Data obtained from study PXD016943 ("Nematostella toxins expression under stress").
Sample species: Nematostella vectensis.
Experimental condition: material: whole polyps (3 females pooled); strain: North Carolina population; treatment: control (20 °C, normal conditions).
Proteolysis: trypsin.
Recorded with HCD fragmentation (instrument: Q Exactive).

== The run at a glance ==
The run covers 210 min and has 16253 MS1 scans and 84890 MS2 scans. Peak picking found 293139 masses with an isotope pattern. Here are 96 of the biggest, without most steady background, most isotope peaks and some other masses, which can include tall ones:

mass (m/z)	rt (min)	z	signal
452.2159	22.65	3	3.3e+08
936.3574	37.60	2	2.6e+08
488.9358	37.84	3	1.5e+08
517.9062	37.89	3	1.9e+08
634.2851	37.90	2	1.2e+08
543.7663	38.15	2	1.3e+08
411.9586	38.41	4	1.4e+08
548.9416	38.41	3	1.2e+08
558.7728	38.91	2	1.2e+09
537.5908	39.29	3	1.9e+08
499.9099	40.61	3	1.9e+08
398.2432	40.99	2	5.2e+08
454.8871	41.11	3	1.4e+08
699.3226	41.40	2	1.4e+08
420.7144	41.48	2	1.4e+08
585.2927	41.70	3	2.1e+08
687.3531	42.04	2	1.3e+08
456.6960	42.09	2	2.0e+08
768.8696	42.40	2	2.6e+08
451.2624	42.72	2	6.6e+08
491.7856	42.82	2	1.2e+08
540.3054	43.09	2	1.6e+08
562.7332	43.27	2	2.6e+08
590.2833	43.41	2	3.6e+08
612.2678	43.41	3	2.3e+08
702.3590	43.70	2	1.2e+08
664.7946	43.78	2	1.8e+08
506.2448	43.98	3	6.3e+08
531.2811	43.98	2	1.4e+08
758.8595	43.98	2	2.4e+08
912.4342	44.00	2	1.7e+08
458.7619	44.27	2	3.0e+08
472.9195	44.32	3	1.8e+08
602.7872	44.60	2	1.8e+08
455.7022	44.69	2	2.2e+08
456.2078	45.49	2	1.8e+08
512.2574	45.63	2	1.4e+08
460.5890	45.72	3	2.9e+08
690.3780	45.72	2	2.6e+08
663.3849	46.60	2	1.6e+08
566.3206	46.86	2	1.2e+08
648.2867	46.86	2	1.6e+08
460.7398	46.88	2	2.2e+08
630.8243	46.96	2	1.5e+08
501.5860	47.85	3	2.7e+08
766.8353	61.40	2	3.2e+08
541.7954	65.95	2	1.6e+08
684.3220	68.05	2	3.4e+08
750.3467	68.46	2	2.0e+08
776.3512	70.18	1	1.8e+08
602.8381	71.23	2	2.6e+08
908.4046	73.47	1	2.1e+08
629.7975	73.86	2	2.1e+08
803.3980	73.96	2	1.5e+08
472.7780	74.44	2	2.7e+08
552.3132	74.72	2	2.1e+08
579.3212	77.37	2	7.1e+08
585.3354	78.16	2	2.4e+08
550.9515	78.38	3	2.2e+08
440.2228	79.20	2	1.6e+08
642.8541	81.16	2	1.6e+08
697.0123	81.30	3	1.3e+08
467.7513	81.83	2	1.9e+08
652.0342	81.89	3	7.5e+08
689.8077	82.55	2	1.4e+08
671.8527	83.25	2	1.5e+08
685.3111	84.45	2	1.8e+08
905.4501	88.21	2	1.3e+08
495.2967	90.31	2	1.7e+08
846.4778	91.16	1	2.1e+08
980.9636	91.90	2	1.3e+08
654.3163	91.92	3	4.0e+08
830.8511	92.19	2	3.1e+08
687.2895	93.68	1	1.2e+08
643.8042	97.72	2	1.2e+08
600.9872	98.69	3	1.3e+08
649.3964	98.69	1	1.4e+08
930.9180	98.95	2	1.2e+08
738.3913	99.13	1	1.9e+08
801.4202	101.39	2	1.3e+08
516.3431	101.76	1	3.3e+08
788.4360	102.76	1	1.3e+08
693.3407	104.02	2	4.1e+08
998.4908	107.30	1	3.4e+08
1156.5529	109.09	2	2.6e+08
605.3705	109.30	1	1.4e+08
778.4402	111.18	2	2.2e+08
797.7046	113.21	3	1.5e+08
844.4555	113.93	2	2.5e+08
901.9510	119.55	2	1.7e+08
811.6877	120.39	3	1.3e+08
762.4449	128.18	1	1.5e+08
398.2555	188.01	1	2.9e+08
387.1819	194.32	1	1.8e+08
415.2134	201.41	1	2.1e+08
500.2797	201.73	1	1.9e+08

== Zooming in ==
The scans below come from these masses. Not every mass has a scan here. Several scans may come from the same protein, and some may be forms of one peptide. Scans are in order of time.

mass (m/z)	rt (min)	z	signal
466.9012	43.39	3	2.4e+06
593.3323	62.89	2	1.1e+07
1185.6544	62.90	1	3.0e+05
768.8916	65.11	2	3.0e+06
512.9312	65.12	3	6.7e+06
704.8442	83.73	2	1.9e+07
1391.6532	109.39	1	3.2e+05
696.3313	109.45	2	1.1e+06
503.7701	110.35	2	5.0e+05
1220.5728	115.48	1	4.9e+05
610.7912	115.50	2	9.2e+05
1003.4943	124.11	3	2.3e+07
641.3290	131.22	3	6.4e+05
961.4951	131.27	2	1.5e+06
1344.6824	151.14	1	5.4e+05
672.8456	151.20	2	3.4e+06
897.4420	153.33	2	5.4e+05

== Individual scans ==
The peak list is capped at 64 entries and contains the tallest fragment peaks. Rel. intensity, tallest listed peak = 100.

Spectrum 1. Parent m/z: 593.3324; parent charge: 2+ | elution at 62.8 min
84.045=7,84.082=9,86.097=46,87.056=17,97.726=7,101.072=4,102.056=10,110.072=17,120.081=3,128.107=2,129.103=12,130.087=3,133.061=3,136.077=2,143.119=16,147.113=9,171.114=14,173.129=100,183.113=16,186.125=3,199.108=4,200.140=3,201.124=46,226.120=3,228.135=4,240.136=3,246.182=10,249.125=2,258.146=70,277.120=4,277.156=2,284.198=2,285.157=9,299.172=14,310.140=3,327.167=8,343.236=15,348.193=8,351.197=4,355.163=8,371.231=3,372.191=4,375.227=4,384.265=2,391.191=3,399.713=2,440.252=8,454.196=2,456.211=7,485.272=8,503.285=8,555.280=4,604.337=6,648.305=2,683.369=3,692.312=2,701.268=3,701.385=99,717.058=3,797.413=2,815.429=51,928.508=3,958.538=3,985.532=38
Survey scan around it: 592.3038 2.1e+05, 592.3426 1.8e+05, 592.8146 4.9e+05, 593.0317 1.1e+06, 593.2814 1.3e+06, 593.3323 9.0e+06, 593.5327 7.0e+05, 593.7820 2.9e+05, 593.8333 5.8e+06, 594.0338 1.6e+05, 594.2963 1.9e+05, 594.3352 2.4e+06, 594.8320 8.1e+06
Peak assignments: y(1) at 147.113, y(2) at 246.182, y(3) at 375.227, y(5) at 503.285, y(6) at 604.337, y(7) at 701.385, y(7)²⁺ at 351.197, y(8) at 815.429, y(9) at 928.508, y(10) at 985.532, b(2) at 201.124, b(3) at 258.146, b(4) at 371.231, b(5) at 485.272, b(7) at 683.369, y(1)-H2O at 129.103, y(1)-NH3 at 130.087, y(8)-H2O at 797.413, b(2)-H2O at 183.113, b(3)-H2O at 240.136, a(2) at 173.129, a(4) at 343.236, int. LG-CO at 143.119, int. LG at 171.114, int. PT at 199.108, int. LN-CO at 200.140, int. LN at 228.135, int. LGL at 284.198, int. GLN at 285.157, int. PTGA at 327.167, int. PTGAE at 456.211, int. PTGAEV at 555.280, Imm-E-H2O at 84.045, Imm-K-NH3 at 84.082, Imm-L/I at 86.097, Imm-N at 87.056, Imm-E at 102.056
Rank 1: SLGLNPTGAEVK
Probability correct: 99%

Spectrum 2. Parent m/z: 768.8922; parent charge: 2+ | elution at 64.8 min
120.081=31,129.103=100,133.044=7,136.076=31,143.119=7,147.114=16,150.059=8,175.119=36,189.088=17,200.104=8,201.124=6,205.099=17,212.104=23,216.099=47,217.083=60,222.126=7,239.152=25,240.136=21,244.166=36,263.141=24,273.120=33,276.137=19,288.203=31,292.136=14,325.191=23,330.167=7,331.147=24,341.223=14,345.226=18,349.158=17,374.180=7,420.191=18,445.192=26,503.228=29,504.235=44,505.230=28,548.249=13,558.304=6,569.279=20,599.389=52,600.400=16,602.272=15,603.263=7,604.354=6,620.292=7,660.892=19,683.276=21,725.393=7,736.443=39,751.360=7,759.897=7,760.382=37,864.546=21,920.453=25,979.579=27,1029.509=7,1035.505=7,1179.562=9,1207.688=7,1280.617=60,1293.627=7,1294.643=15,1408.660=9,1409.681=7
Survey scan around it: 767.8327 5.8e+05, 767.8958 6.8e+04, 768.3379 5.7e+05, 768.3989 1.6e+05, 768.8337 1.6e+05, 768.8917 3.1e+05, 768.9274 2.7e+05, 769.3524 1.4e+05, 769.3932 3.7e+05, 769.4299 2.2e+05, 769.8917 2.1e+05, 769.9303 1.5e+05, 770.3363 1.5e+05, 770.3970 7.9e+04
Peak assignments: y(1) at 175.119, y(2) at 288.203, y(3) at 345.226, y(9) at 1035.505, y(11) at 1179.562, y(12) at 1280.617, y(13) at 1408.660, b(2)-H2O at 239.152, b(2)-NH3 at 240.136, p-NH3²⁺ at 760.382, int. GSA at 216.099, int. EFVE at 505.230, Imm-F at 120.081
Rank 1: KQTGSADEFVEGLR
Probability correct: 99%

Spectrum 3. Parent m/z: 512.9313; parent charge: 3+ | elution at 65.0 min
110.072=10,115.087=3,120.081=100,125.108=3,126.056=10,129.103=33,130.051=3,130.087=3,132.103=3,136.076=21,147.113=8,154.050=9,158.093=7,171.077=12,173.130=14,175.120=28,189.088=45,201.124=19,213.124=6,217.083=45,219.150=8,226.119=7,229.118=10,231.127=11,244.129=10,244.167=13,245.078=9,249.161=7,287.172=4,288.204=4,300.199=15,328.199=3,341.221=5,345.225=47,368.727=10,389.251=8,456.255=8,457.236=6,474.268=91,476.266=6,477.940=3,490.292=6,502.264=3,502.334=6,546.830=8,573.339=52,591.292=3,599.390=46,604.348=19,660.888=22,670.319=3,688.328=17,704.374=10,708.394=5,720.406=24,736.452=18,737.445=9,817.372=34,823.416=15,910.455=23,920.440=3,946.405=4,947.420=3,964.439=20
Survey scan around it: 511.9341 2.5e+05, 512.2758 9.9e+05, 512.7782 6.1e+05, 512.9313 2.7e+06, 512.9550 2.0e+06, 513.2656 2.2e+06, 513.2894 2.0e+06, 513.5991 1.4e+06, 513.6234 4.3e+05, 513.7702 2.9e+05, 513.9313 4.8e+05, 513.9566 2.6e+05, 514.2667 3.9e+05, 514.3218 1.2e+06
The same neutral mass as scan 2, in a different charge state and at about the same time. Recurring here: that scan's y(1), y(2) and y(3).
Peak assignments: y(1) at 175.120, y(2) at 288.204, y(3) at 345.225, y(4) at 474.268, y(5) at 573.339, y(5)²⁺ at 287.172, y(6) at 720.406, b(5) at 502.264, b(7) at 688.328, b(8) at 817.372, b(9) at 964.439, y(1)-NH3 at 158.093, y(3)-NH3 at 328.199, y(4)-H2O at 456.255, b(7)-H2O at 670.319, b(9)-NH3 at 947.420, int. VE-CO at 201.124, int. VE at 229.118, int. DE at 245.078, Imm-F at 120.081
Rank 1: KQTGSADEFVEGLR
Probability correct: 99%
Apparently also in the isolation window: SELDIDKHPLTIR/3 at m/z 512.96, with b(2) at 217.083, y(3) at 389.251, y(4) at 502.334, y(5) at 599.390, y(6) at 736.452

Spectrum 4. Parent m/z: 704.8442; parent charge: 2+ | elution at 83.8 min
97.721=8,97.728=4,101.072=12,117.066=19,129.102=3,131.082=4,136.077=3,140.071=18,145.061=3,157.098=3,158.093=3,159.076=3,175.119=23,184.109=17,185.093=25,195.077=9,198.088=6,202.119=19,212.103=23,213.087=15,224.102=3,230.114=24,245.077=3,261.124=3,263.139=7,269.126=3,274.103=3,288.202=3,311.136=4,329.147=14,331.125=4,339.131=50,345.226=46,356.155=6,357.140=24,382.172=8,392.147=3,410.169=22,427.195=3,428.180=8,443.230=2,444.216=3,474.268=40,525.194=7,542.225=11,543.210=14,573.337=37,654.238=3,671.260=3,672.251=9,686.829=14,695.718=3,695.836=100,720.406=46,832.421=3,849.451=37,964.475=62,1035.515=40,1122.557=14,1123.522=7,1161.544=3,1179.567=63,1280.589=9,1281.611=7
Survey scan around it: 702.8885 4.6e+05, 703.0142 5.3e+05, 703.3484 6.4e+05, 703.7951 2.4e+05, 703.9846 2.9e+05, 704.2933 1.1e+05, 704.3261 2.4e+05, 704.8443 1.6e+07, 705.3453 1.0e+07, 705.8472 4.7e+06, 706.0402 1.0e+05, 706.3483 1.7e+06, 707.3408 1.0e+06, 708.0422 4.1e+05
Compared with scan 2, this peptide measures about 128.10 Da lighter. Shared peaks include that scan's y(1), y(2), y(3), y(9) and y(11).
Peak assignments: y(1) at 175.119, y(2) at 288.202, y(3) at 345.226, y(4) at 474.268, y(5) at 573.337, y(6) at 720.406, y(7) at 849.451, y(8) at 964.475, y(9) at 1035.515, y(11) at 1179.567, b(2) at 230.114, y(1)-NH3 at 158.093, y(7)-NH3 at 832.421, b(2)-H2O at 212.103, b(2)-NH3 at 213.087, b(3)-H2O at 269.126, b(4)-H2O at 356.155, b(4)-NH3 at 357.140, b(5)-H2O at 427.195, b(5)-NH3 at 428.180, b(6)-H2O at 542.225, b(6)-NH3 at 543.210, b(7)-H2O at 671.260, b(7)-NH3 at 672.251, a(1) at 101.072, a(2) at 202.119, p-H2O²⁺ at 695.836, int. GS-CO at 117.066, int. TG-CO at 131.082, int. GS at 145.061, int. TG at 159.076, int. DE at 245.077, int. SAD at 274.103, int. GSAD at 331.125, int. DEF at 392.147
Rank 1: QTGSADEFVEGLR
Probability correct: 99%

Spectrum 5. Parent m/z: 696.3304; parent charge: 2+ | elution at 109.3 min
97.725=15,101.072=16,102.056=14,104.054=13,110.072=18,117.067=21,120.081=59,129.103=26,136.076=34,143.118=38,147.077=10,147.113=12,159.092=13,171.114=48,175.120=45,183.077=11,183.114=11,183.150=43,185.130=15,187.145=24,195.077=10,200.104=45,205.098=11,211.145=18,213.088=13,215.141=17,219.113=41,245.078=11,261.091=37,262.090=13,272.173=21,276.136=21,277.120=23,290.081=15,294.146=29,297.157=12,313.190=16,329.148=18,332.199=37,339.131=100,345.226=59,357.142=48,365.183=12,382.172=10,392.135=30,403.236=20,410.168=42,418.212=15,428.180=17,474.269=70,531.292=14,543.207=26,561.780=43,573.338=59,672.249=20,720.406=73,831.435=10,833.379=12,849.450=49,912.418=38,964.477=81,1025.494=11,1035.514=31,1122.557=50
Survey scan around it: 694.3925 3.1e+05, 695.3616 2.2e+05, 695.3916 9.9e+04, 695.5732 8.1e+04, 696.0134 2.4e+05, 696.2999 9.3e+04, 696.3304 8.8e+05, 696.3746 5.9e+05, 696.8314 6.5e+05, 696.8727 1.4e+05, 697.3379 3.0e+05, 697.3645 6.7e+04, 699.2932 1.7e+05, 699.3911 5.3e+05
Against scan 4, the neutral mass is about 17.03 Da lighter. The peaks in common include scan 4's y(1), y(3), y(4), y(5), y(6), y(7), y(8) and y(9). Shifted by that mass: scan 4's b(2) to 213.088.
Peak assignments: y(1) at 175.120, y(3) at 345.226, y(4) at 474.269, y(5) at 573.338, y(6) at 720.406, y(7) at 849.450, y(8) at 964.477, y(9) at 1035.514, y(10) at 1122.557, y(10)²⁺ at 561.780, b(2) at 213.088, b(4) at 357.142, b(5) at 428.180, b(6) at 543.207, b(7) at 672.249, y(7)-H2O at 831.435, b(2)-H2O at 195.077, b(4)-H2O at 339.131, b(5)-H2O at 410.168, a(4) at 329.148, int. GL-CO at 143.118, int. GL at 171.114, int. DE at 245.078, int. EF at 277.120, Imm-Q at 101.072, Imm-E at 102.056, Imm-F at 120.081
Rank 1: (pyro)-QTGSADEFVEGLR
Probability correct: 99%

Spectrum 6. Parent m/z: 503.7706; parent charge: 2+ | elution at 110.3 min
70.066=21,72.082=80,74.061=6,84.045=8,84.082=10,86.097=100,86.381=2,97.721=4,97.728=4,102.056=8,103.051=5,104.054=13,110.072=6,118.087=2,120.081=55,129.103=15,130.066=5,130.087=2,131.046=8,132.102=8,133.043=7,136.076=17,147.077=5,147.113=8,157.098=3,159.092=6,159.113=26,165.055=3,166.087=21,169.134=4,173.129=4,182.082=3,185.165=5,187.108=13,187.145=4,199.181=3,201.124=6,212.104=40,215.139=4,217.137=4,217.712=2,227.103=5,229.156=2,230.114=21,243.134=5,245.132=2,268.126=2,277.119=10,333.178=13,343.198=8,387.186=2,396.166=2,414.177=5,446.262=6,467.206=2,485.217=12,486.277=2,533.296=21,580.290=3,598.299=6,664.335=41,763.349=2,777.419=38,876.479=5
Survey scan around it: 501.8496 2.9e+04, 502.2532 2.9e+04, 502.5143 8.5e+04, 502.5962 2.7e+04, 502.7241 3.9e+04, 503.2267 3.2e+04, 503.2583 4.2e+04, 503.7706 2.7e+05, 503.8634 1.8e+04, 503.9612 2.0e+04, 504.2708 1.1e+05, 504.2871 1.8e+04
Peak assignments: y(1) at 147.113, y(3) at 333.178, y(4) at 446.262, y(5) at 533.296, y(6) at 664.335, y(7) at 777.419, b(1) at 131.046, b(2) at 230.114, b(3) at 343.198, y(1)-H2O at 129.103, y(1)-NH3 at 130.087, b(2)-H2O at 212.104, a(1) at 103.051, int. SL-CO at 173.129, int. SL at 201.124, int. LM-CO at 217.137, int. LM at 245.132, int. SLGE at 387.186, Imm-V at 72.082, Imm-E-H2O at 84.045, Imm-K-NH3 at 84.082, Imm-L/I at 86.097, Imm-E at 102.056, Imm-M at 104.054
Rank 1: (carb)-SVLMSLGEK
Probability correct: 85%
Also possible: another sequence or form (15%)

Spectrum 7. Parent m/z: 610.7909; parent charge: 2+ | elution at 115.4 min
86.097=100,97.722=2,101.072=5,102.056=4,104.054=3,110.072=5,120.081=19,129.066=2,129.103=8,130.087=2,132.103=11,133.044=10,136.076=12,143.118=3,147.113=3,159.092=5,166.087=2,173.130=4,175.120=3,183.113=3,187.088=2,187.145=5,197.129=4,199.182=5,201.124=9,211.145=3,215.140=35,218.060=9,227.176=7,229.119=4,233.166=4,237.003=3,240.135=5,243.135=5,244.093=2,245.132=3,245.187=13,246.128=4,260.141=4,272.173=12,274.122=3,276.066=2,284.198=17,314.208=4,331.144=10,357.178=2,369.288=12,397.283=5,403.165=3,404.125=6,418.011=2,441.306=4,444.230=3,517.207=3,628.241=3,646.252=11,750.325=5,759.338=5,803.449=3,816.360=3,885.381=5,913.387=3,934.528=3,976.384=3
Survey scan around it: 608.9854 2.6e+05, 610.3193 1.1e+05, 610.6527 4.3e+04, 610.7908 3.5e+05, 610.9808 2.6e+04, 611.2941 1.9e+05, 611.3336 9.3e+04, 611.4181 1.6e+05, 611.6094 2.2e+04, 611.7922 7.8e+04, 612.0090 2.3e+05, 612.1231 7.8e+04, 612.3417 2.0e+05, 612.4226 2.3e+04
Peak assignments: y(1) at 132.103, y(2) at 245.187, b(2) at 243.135, b(3) at 403.165, b(5) at 646.252, b(6) at 759.338, b(7) at 816.360, b(8) at 976.384, y(2)-H2O at 227.176, y(4)-H2O at 444.230, b(5)-H2O at 628.241, a(2) at 215.140, int. GC(cam) at 218.060, int. DQ at 244.093, int. C(cam)L-CO at 246.128, int. C(cam)L at 274.122, int. C(cam)D at 276.066, int. IGC(cam) at 331.144, int. DQI at 357.178, int. C(cam)DQ at 404.125, int. C(cam)DQI at 517.207, Imm-L/I at 86.097, Imm-Q at 101.072, Imm-E at 102.056, Imm-C(cam) at 133.044
Rank 1: IEC(cam)DQIGC(cam)LL
Probability correct: 90%

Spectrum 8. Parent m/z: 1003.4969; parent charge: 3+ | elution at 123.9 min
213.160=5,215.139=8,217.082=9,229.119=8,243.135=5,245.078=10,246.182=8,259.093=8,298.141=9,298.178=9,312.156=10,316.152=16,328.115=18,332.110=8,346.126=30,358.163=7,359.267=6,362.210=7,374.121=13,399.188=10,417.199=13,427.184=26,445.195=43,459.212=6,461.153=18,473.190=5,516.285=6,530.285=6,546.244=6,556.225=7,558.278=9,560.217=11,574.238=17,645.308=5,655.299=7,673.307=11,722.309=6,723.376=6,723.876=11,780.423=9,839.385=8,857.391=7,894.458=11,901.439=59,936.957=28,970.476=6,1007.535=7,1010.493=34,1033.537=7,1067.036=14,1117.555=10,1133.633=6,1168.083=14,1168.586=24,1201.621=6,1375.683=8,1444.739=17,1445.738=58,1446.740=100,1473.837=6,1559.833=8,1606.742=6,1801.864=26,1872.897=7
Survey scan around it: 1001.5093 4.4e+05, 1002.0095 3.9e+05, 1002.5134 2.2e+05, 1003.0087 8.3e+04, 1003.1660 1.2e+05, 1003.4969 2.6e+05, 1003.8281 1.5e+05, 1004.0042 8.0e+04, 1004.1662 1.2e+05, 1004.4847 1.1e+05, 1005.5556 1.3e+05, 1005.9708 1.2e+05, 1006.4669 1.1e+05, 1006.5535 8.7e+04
Peak assignments: y(2) at 246.182, y(3) at 359.267, y(6) at 780.423, y(7) at 894.458, y(8) at 1007.535, y(10) at 1201.621, y(12) at 1375.683, y(16) at 1801.864, y(16)²⁺ at 901.439, y(17) at 1872.897, y(17)²⁺ at 936.957, y(18)²⁺ at 1010.493, y(19)²⁺ at 1067.036, y(20)²⁺ at 1117.555, y(21)²⁺ at 1168.083, b(3) at 316.152, b(4) at 445.195, b(5) at 574.238, b(6) at 673.307, b(3)-H2O at 298.141, b(4)-H2O at 427.184, b(5)-H2O at 556.225, b(6)-H2O at 655.299, b(8)-H2O at 857.391, b(9)-H2O at 970.476, a(4) at 417.199, a(5) at 546.244, a(6) at 645.308, int. LV at 213.160, int. TL at 215.139, int. DE-CO at 217.082, int. EV at 229.119, int. EL at 243.135, int. DE at 245.078, int. EE at 259.093, int. PVD at 312.156, int. SDE at 332.110, int. EEV at 358.163, int. TLF at 362.210, int. DEE at 374.121, int. EEVT at 459.212, int. SDEE at 461.153, int. DEEV at 473.190, y(21)²⁺ iso1 at 1168.586
Rank 1: LSDEEVTTLFAPVDDSSGHINYEELVK selected as M+1
Probability correct: 99%

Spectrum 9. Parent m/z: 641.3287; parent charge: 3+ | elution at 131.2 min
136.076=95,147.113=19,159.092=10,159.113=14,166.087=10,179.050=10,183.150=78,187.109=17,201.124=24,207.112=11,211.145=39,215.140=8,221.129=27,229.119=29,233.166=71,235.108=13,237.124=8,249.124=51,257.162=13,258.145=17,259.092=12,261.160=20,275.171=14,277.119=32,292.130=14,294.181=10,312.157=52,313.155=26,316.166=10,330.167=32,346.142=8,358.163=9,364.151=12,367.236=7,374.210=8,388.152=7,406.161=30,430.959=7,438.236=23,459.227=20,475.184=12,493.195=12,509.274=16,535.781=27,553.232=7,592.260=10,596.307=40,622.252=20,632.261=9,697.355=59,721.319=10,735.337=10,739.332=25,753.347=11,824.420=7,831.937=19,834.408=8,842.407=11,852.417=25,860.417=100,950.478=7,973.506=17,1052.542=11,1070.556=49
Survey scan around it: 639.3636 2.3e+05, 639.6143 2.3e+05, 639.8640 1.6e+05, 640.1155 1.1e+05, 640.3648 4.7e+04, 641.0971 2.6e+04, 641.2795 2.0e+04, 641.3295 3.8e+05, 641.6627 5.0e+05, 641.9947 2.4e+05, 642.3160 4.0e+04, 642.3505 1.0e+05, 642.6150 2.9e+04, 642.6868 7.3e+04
Peak assignments: y(1) at 147.113, y(2) at 275.171, y(3) at 438.236, y(4) at 509.274, y(5) at 596.307, y(6) at 697.355, y(7) at 860.417, y(8) at 973.506, y(9) at 1070.556, y(9)²⁺ at 535.781, b(2) at 187.109, b(5) at 592.260, b(6) at 739.332, b(7) at 852.417, y(2)-H2O at 257.162, y(2)-NH3 at 258.145, y(7)-H2O at 842.407, y(9)-H2O at 1052.542, b(3)-H2O at 316.166, b(6)-H2O at 721.319, b(7)-H2O at 834.408, a(2) at 159.113, a(7) at 824.420, int. LP-CO at 183.150, int. SF-CO at 207.112, int. LP at 211.145, int. FL-CO at 233.166, int. SF at 235.108, int. FE-CO at 249.124, int. EE at 259.092, int. FL at 261.160, int. FE at 277.119, int. YQ at 292.130, int. SFE-H2O at 346.142, int. SFE at 364.151, int. PIY at 374.210, int. FEE-H2O at 388.152, int. FEE at 406.161, int. SFEE at 493.195, int. FEEF at 553.232, Imm-Y at 136.076
Rank 1: VSFEEFLPIYTSAYQK
Probability correct: 99%

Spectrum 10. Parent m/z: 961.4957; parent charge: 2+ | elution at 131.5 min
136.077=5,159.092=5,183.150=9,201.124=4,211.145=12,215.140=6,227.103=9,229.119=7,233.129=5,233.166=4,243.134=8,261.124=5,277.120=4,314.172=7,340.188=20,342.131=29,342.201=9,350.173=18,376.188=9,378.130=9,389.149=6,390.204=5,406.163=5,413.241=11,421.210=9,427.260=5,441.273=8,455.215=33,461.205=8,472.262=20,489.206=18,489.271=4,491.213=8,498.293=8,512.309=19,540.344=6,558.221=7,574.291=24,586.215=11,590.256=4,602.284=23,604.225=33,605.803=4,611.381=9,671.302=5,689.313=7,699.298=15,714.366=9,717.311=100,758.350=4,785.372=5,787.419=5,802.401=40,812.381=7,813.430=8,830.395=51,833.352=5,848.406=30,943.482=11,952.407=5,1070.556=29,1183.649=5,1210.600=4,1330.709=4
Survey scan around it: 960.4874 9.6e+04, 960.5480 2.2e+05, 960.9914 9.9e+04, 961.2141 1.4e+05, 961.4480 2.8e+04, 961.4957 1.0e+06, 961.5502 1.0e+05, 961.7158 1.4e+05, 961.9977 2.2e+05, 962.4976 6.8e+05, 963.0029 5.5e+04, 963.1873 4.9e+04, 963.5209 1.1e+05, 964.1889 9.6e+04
Peak assignments: y(9) at 1070.556, y(10) at 1183.649, y(11) at 1330.709, y(3)-NH3 at 421.210, Imm-Y at 136.077
Rank 1: VSFEEFLPIYTSAYQK
Probability correct: 60%
Also possible: another sequence or form (40%)

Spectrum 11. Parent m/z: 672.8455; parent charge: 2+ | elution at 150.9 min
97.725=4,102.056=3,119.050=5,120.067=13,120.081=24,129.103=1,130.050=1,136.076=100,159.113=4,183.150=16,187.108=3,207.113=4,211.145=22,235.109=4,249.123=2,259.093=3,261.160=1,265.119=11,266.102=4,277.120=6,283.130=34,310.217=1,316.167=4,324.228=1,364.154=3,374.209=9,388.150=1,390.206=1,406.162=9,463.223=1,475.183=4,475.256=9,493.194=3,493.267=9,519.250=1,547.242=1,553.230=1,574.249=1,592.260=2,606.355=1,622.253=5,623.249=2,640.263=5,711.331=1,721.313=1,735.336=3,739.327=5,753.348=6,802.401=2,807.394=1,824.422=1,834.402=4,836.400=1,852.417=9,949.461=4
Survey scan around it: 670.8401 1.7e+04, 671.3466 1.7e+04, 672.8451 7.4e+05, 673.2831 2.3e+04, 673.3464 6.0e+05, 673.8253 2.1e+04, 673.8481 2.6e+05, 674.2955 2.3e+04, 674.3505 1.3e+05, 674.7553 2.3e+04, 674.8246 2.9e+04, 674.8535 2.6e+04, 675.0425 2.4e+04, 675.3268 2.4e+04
Compared with scan 9, the neutral mass is about 577.29 Da lighter. Shared peaks include that scan's b(2), b(5), b(6) and b(7). Moved by the same mass: that scan's y(6) to 120.067 (y(1) here), y(7) to 283.130 (y(2) here), y(9) to 493.267 (y(4) here).
Peak assignments: y(1) at 120.067, y(2) at 283.130, y(4) at 493.267, y(5) at 606.355, b(2) at 187.108, b(4) at 463.223, b(5) at 592.260, b(6) at 739.327, b(7) at 852.417, b(8) at 949.461, y(1)-H2O at 102.056, y(2)-H2O at 265.119, y(4)-H2O at 475.256, b(3)-H2O at 316.167, b(5)-H2O at 574.249, b(6)-H2O at 721.313, b(7)-H2O at 834.402, a(2) at 159.113, a(7) at 824.422, int. LP-CO at 183.150, int. SF-CO at 207.113, int. LP at 211.145, int. SF at 235.109, int. FE-CO at 249.123, int. EE at 259.093, int. FL at 261.160, int. FE at 277.120, int. LPI at 324.228, int. SFE at 364.154, int. PIY at 374.209, int. FEE-H2O at 388.150, int. EFL at 390.206, int. FEE at 406.162, int. SFEE at 493.194, int. EEFL at 519.250, int. FEEF at 553.230, Imm-F at 120.081, Imm-Y at 136.076
Rank 1: VSFEEFLPIYT
Probability correct: 99%

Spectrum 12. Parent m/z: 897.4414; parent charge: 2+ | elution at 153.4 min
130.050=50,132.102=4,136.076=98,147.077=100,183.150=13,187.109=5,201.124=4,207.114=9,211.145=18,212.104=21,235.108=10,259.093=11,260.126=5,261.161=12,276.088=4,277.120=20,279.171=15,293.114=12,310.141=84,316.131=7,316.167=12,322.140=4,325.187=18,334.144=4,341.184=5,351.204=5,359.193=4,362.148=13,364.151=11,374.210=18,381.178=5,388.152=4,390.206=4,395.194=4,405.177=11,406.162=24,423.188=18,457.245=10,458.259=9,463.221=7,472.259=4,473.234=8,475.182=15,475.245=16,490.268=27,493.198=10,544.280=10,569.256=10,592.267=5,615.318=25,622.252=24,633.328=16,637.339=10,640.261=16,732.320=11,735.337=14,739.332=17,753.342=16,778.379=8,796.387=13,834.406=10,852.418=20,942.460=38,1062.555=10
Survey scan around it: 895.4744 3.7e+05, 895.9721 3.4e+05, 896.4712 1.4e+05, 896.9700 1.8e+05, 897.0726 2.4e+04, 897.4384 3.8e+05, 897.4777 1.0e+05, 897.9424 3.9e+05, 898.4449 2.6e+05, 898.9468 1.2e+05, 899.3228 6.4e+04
Against scan 9, the neutral mass is about 128.10 Da lighter. The peaks in common include scan 9's b(2), b(5), b(6) and b(7). Shifted by that mass: scan 9's y(2) to 147.077 (y(1) here), y(3) to 310.141 (y(2) here), y(4) to 381.178 (y(3) here), y(6) to 569.256 (y(5) here), y(7) to 732.320 (y(6) here).
Peak assignments: y(1) at 147.077, y(2) at 310.141, y(3) at 381.178, y(5) at 569.256, y(6) at 732.320, y(8) at 942.460, b(2) at 187.109, b(4) at 463.221, b(5) at 592.267, b(6) at 739.332, b(7) at 852.418, b(9) at 1062.555, y(1)-NH3 at 130.050, y(2)-NH3 at 293.114, y(3)-NH3 at 364.151, b(3)-H2O at 316.167, b(7)-H2O at 834.406, int. LP-CO at 183.150, int. SF-CO at 207.114, int. LP at 211.145, int. SF at 235.108, int. EE at 259.093, int. TSA at 260.126, int. FL at 261.161, int. FE at 277.120, int. SAY at 322.140, int. PIY at 374.210, int. FEE-H2O at 388.152, int. EFL at 390.206, int. FEE at 406.162, int. YTSA at 423.188, int. SFEE at 493.198, int. PIYTSA at 633.328, Imm-Y at 136.076
Rank 1: VSFEEFLPIYTSAYQ
Probability correct: 99%

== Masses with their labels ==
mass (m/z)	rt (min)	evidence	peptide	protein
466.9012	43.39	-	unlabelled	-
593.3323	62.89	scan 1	SLGLNPTGAEVK	EF-hand domain-containing protein (A7RGK2)
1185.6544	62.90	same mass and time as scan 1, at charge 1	SLGLNPTGAEVK	EF-hand domain-containing protein (A7RGK2)
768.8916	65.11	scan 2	KQTGSADEFVEGLR	EF-hand domain-containing protein (A7RGK2)
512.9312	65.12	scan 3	KQTGSADEFVEGLR	EF-hand domain-containing protein (A7RGK2)
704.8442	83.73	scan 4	QTGSADEFVEGLR	EF-hand domain-containing protein (A7RGK2)
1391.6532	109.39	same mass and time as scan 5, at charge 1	(pyro)-QTGSADEFVEGLR	EF-hand domain-containing protein (A7RGK2)
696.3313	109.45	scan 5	(pyro)-QTGSADEFVEGLR	EF-hand domain-containing protein (A7RGK2)
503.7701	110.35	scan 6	(carb)-SVLMSLGEK	EF-hand domain-containing protein (A7RGK2)
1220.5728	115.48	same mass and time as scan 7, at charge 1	IEC(cam)DQIGC(cam)LL	EF-hand domain-containing protein (A7RGK2)
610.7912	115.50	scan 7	IEC(cam)DQIGC(cam)LL	EF-hand domain-containing protein (A7RGK2)
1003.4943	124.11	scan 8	LSDEEVTTLFAPVDDSSGHINYEELVK selected as M+1	EF-hand domain-containing protein (A7RGK2)
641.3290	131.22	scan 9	VSFEEFLPIYTSAYQK	EF-hand domain-containing protein (A7RGK2)
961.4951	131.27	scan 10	VSFEEFLPIYTSAYQK (uncertain)	EF-hand domain-containing protein (A7RGK2), if the peptide is right
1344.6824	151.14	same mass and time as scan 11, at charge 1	VSFEEFLPIYT	EF-hand domain-containing protein (A7RGK2)
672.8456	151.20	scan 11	VSFEEFLPIYT	EF-hand domain-containing protein (A7RGK2)
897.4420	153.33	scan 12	VSFEEFLPIYTSAYQ	EF-hand domain-containing protein (A7RGK2)

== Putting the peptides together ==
- Scans 1, 2, 3, 4, 5, 6, 7, 8, 9, 11 and 12: 9 peptides of EF-hand domain-containing protein (NEMVEDRAFT_v1g177611, A7RGK2). These scans cover residues 27-36, 38-49, 63-92 and 109-144 of its 149 residues. Scan 10 may belong here too.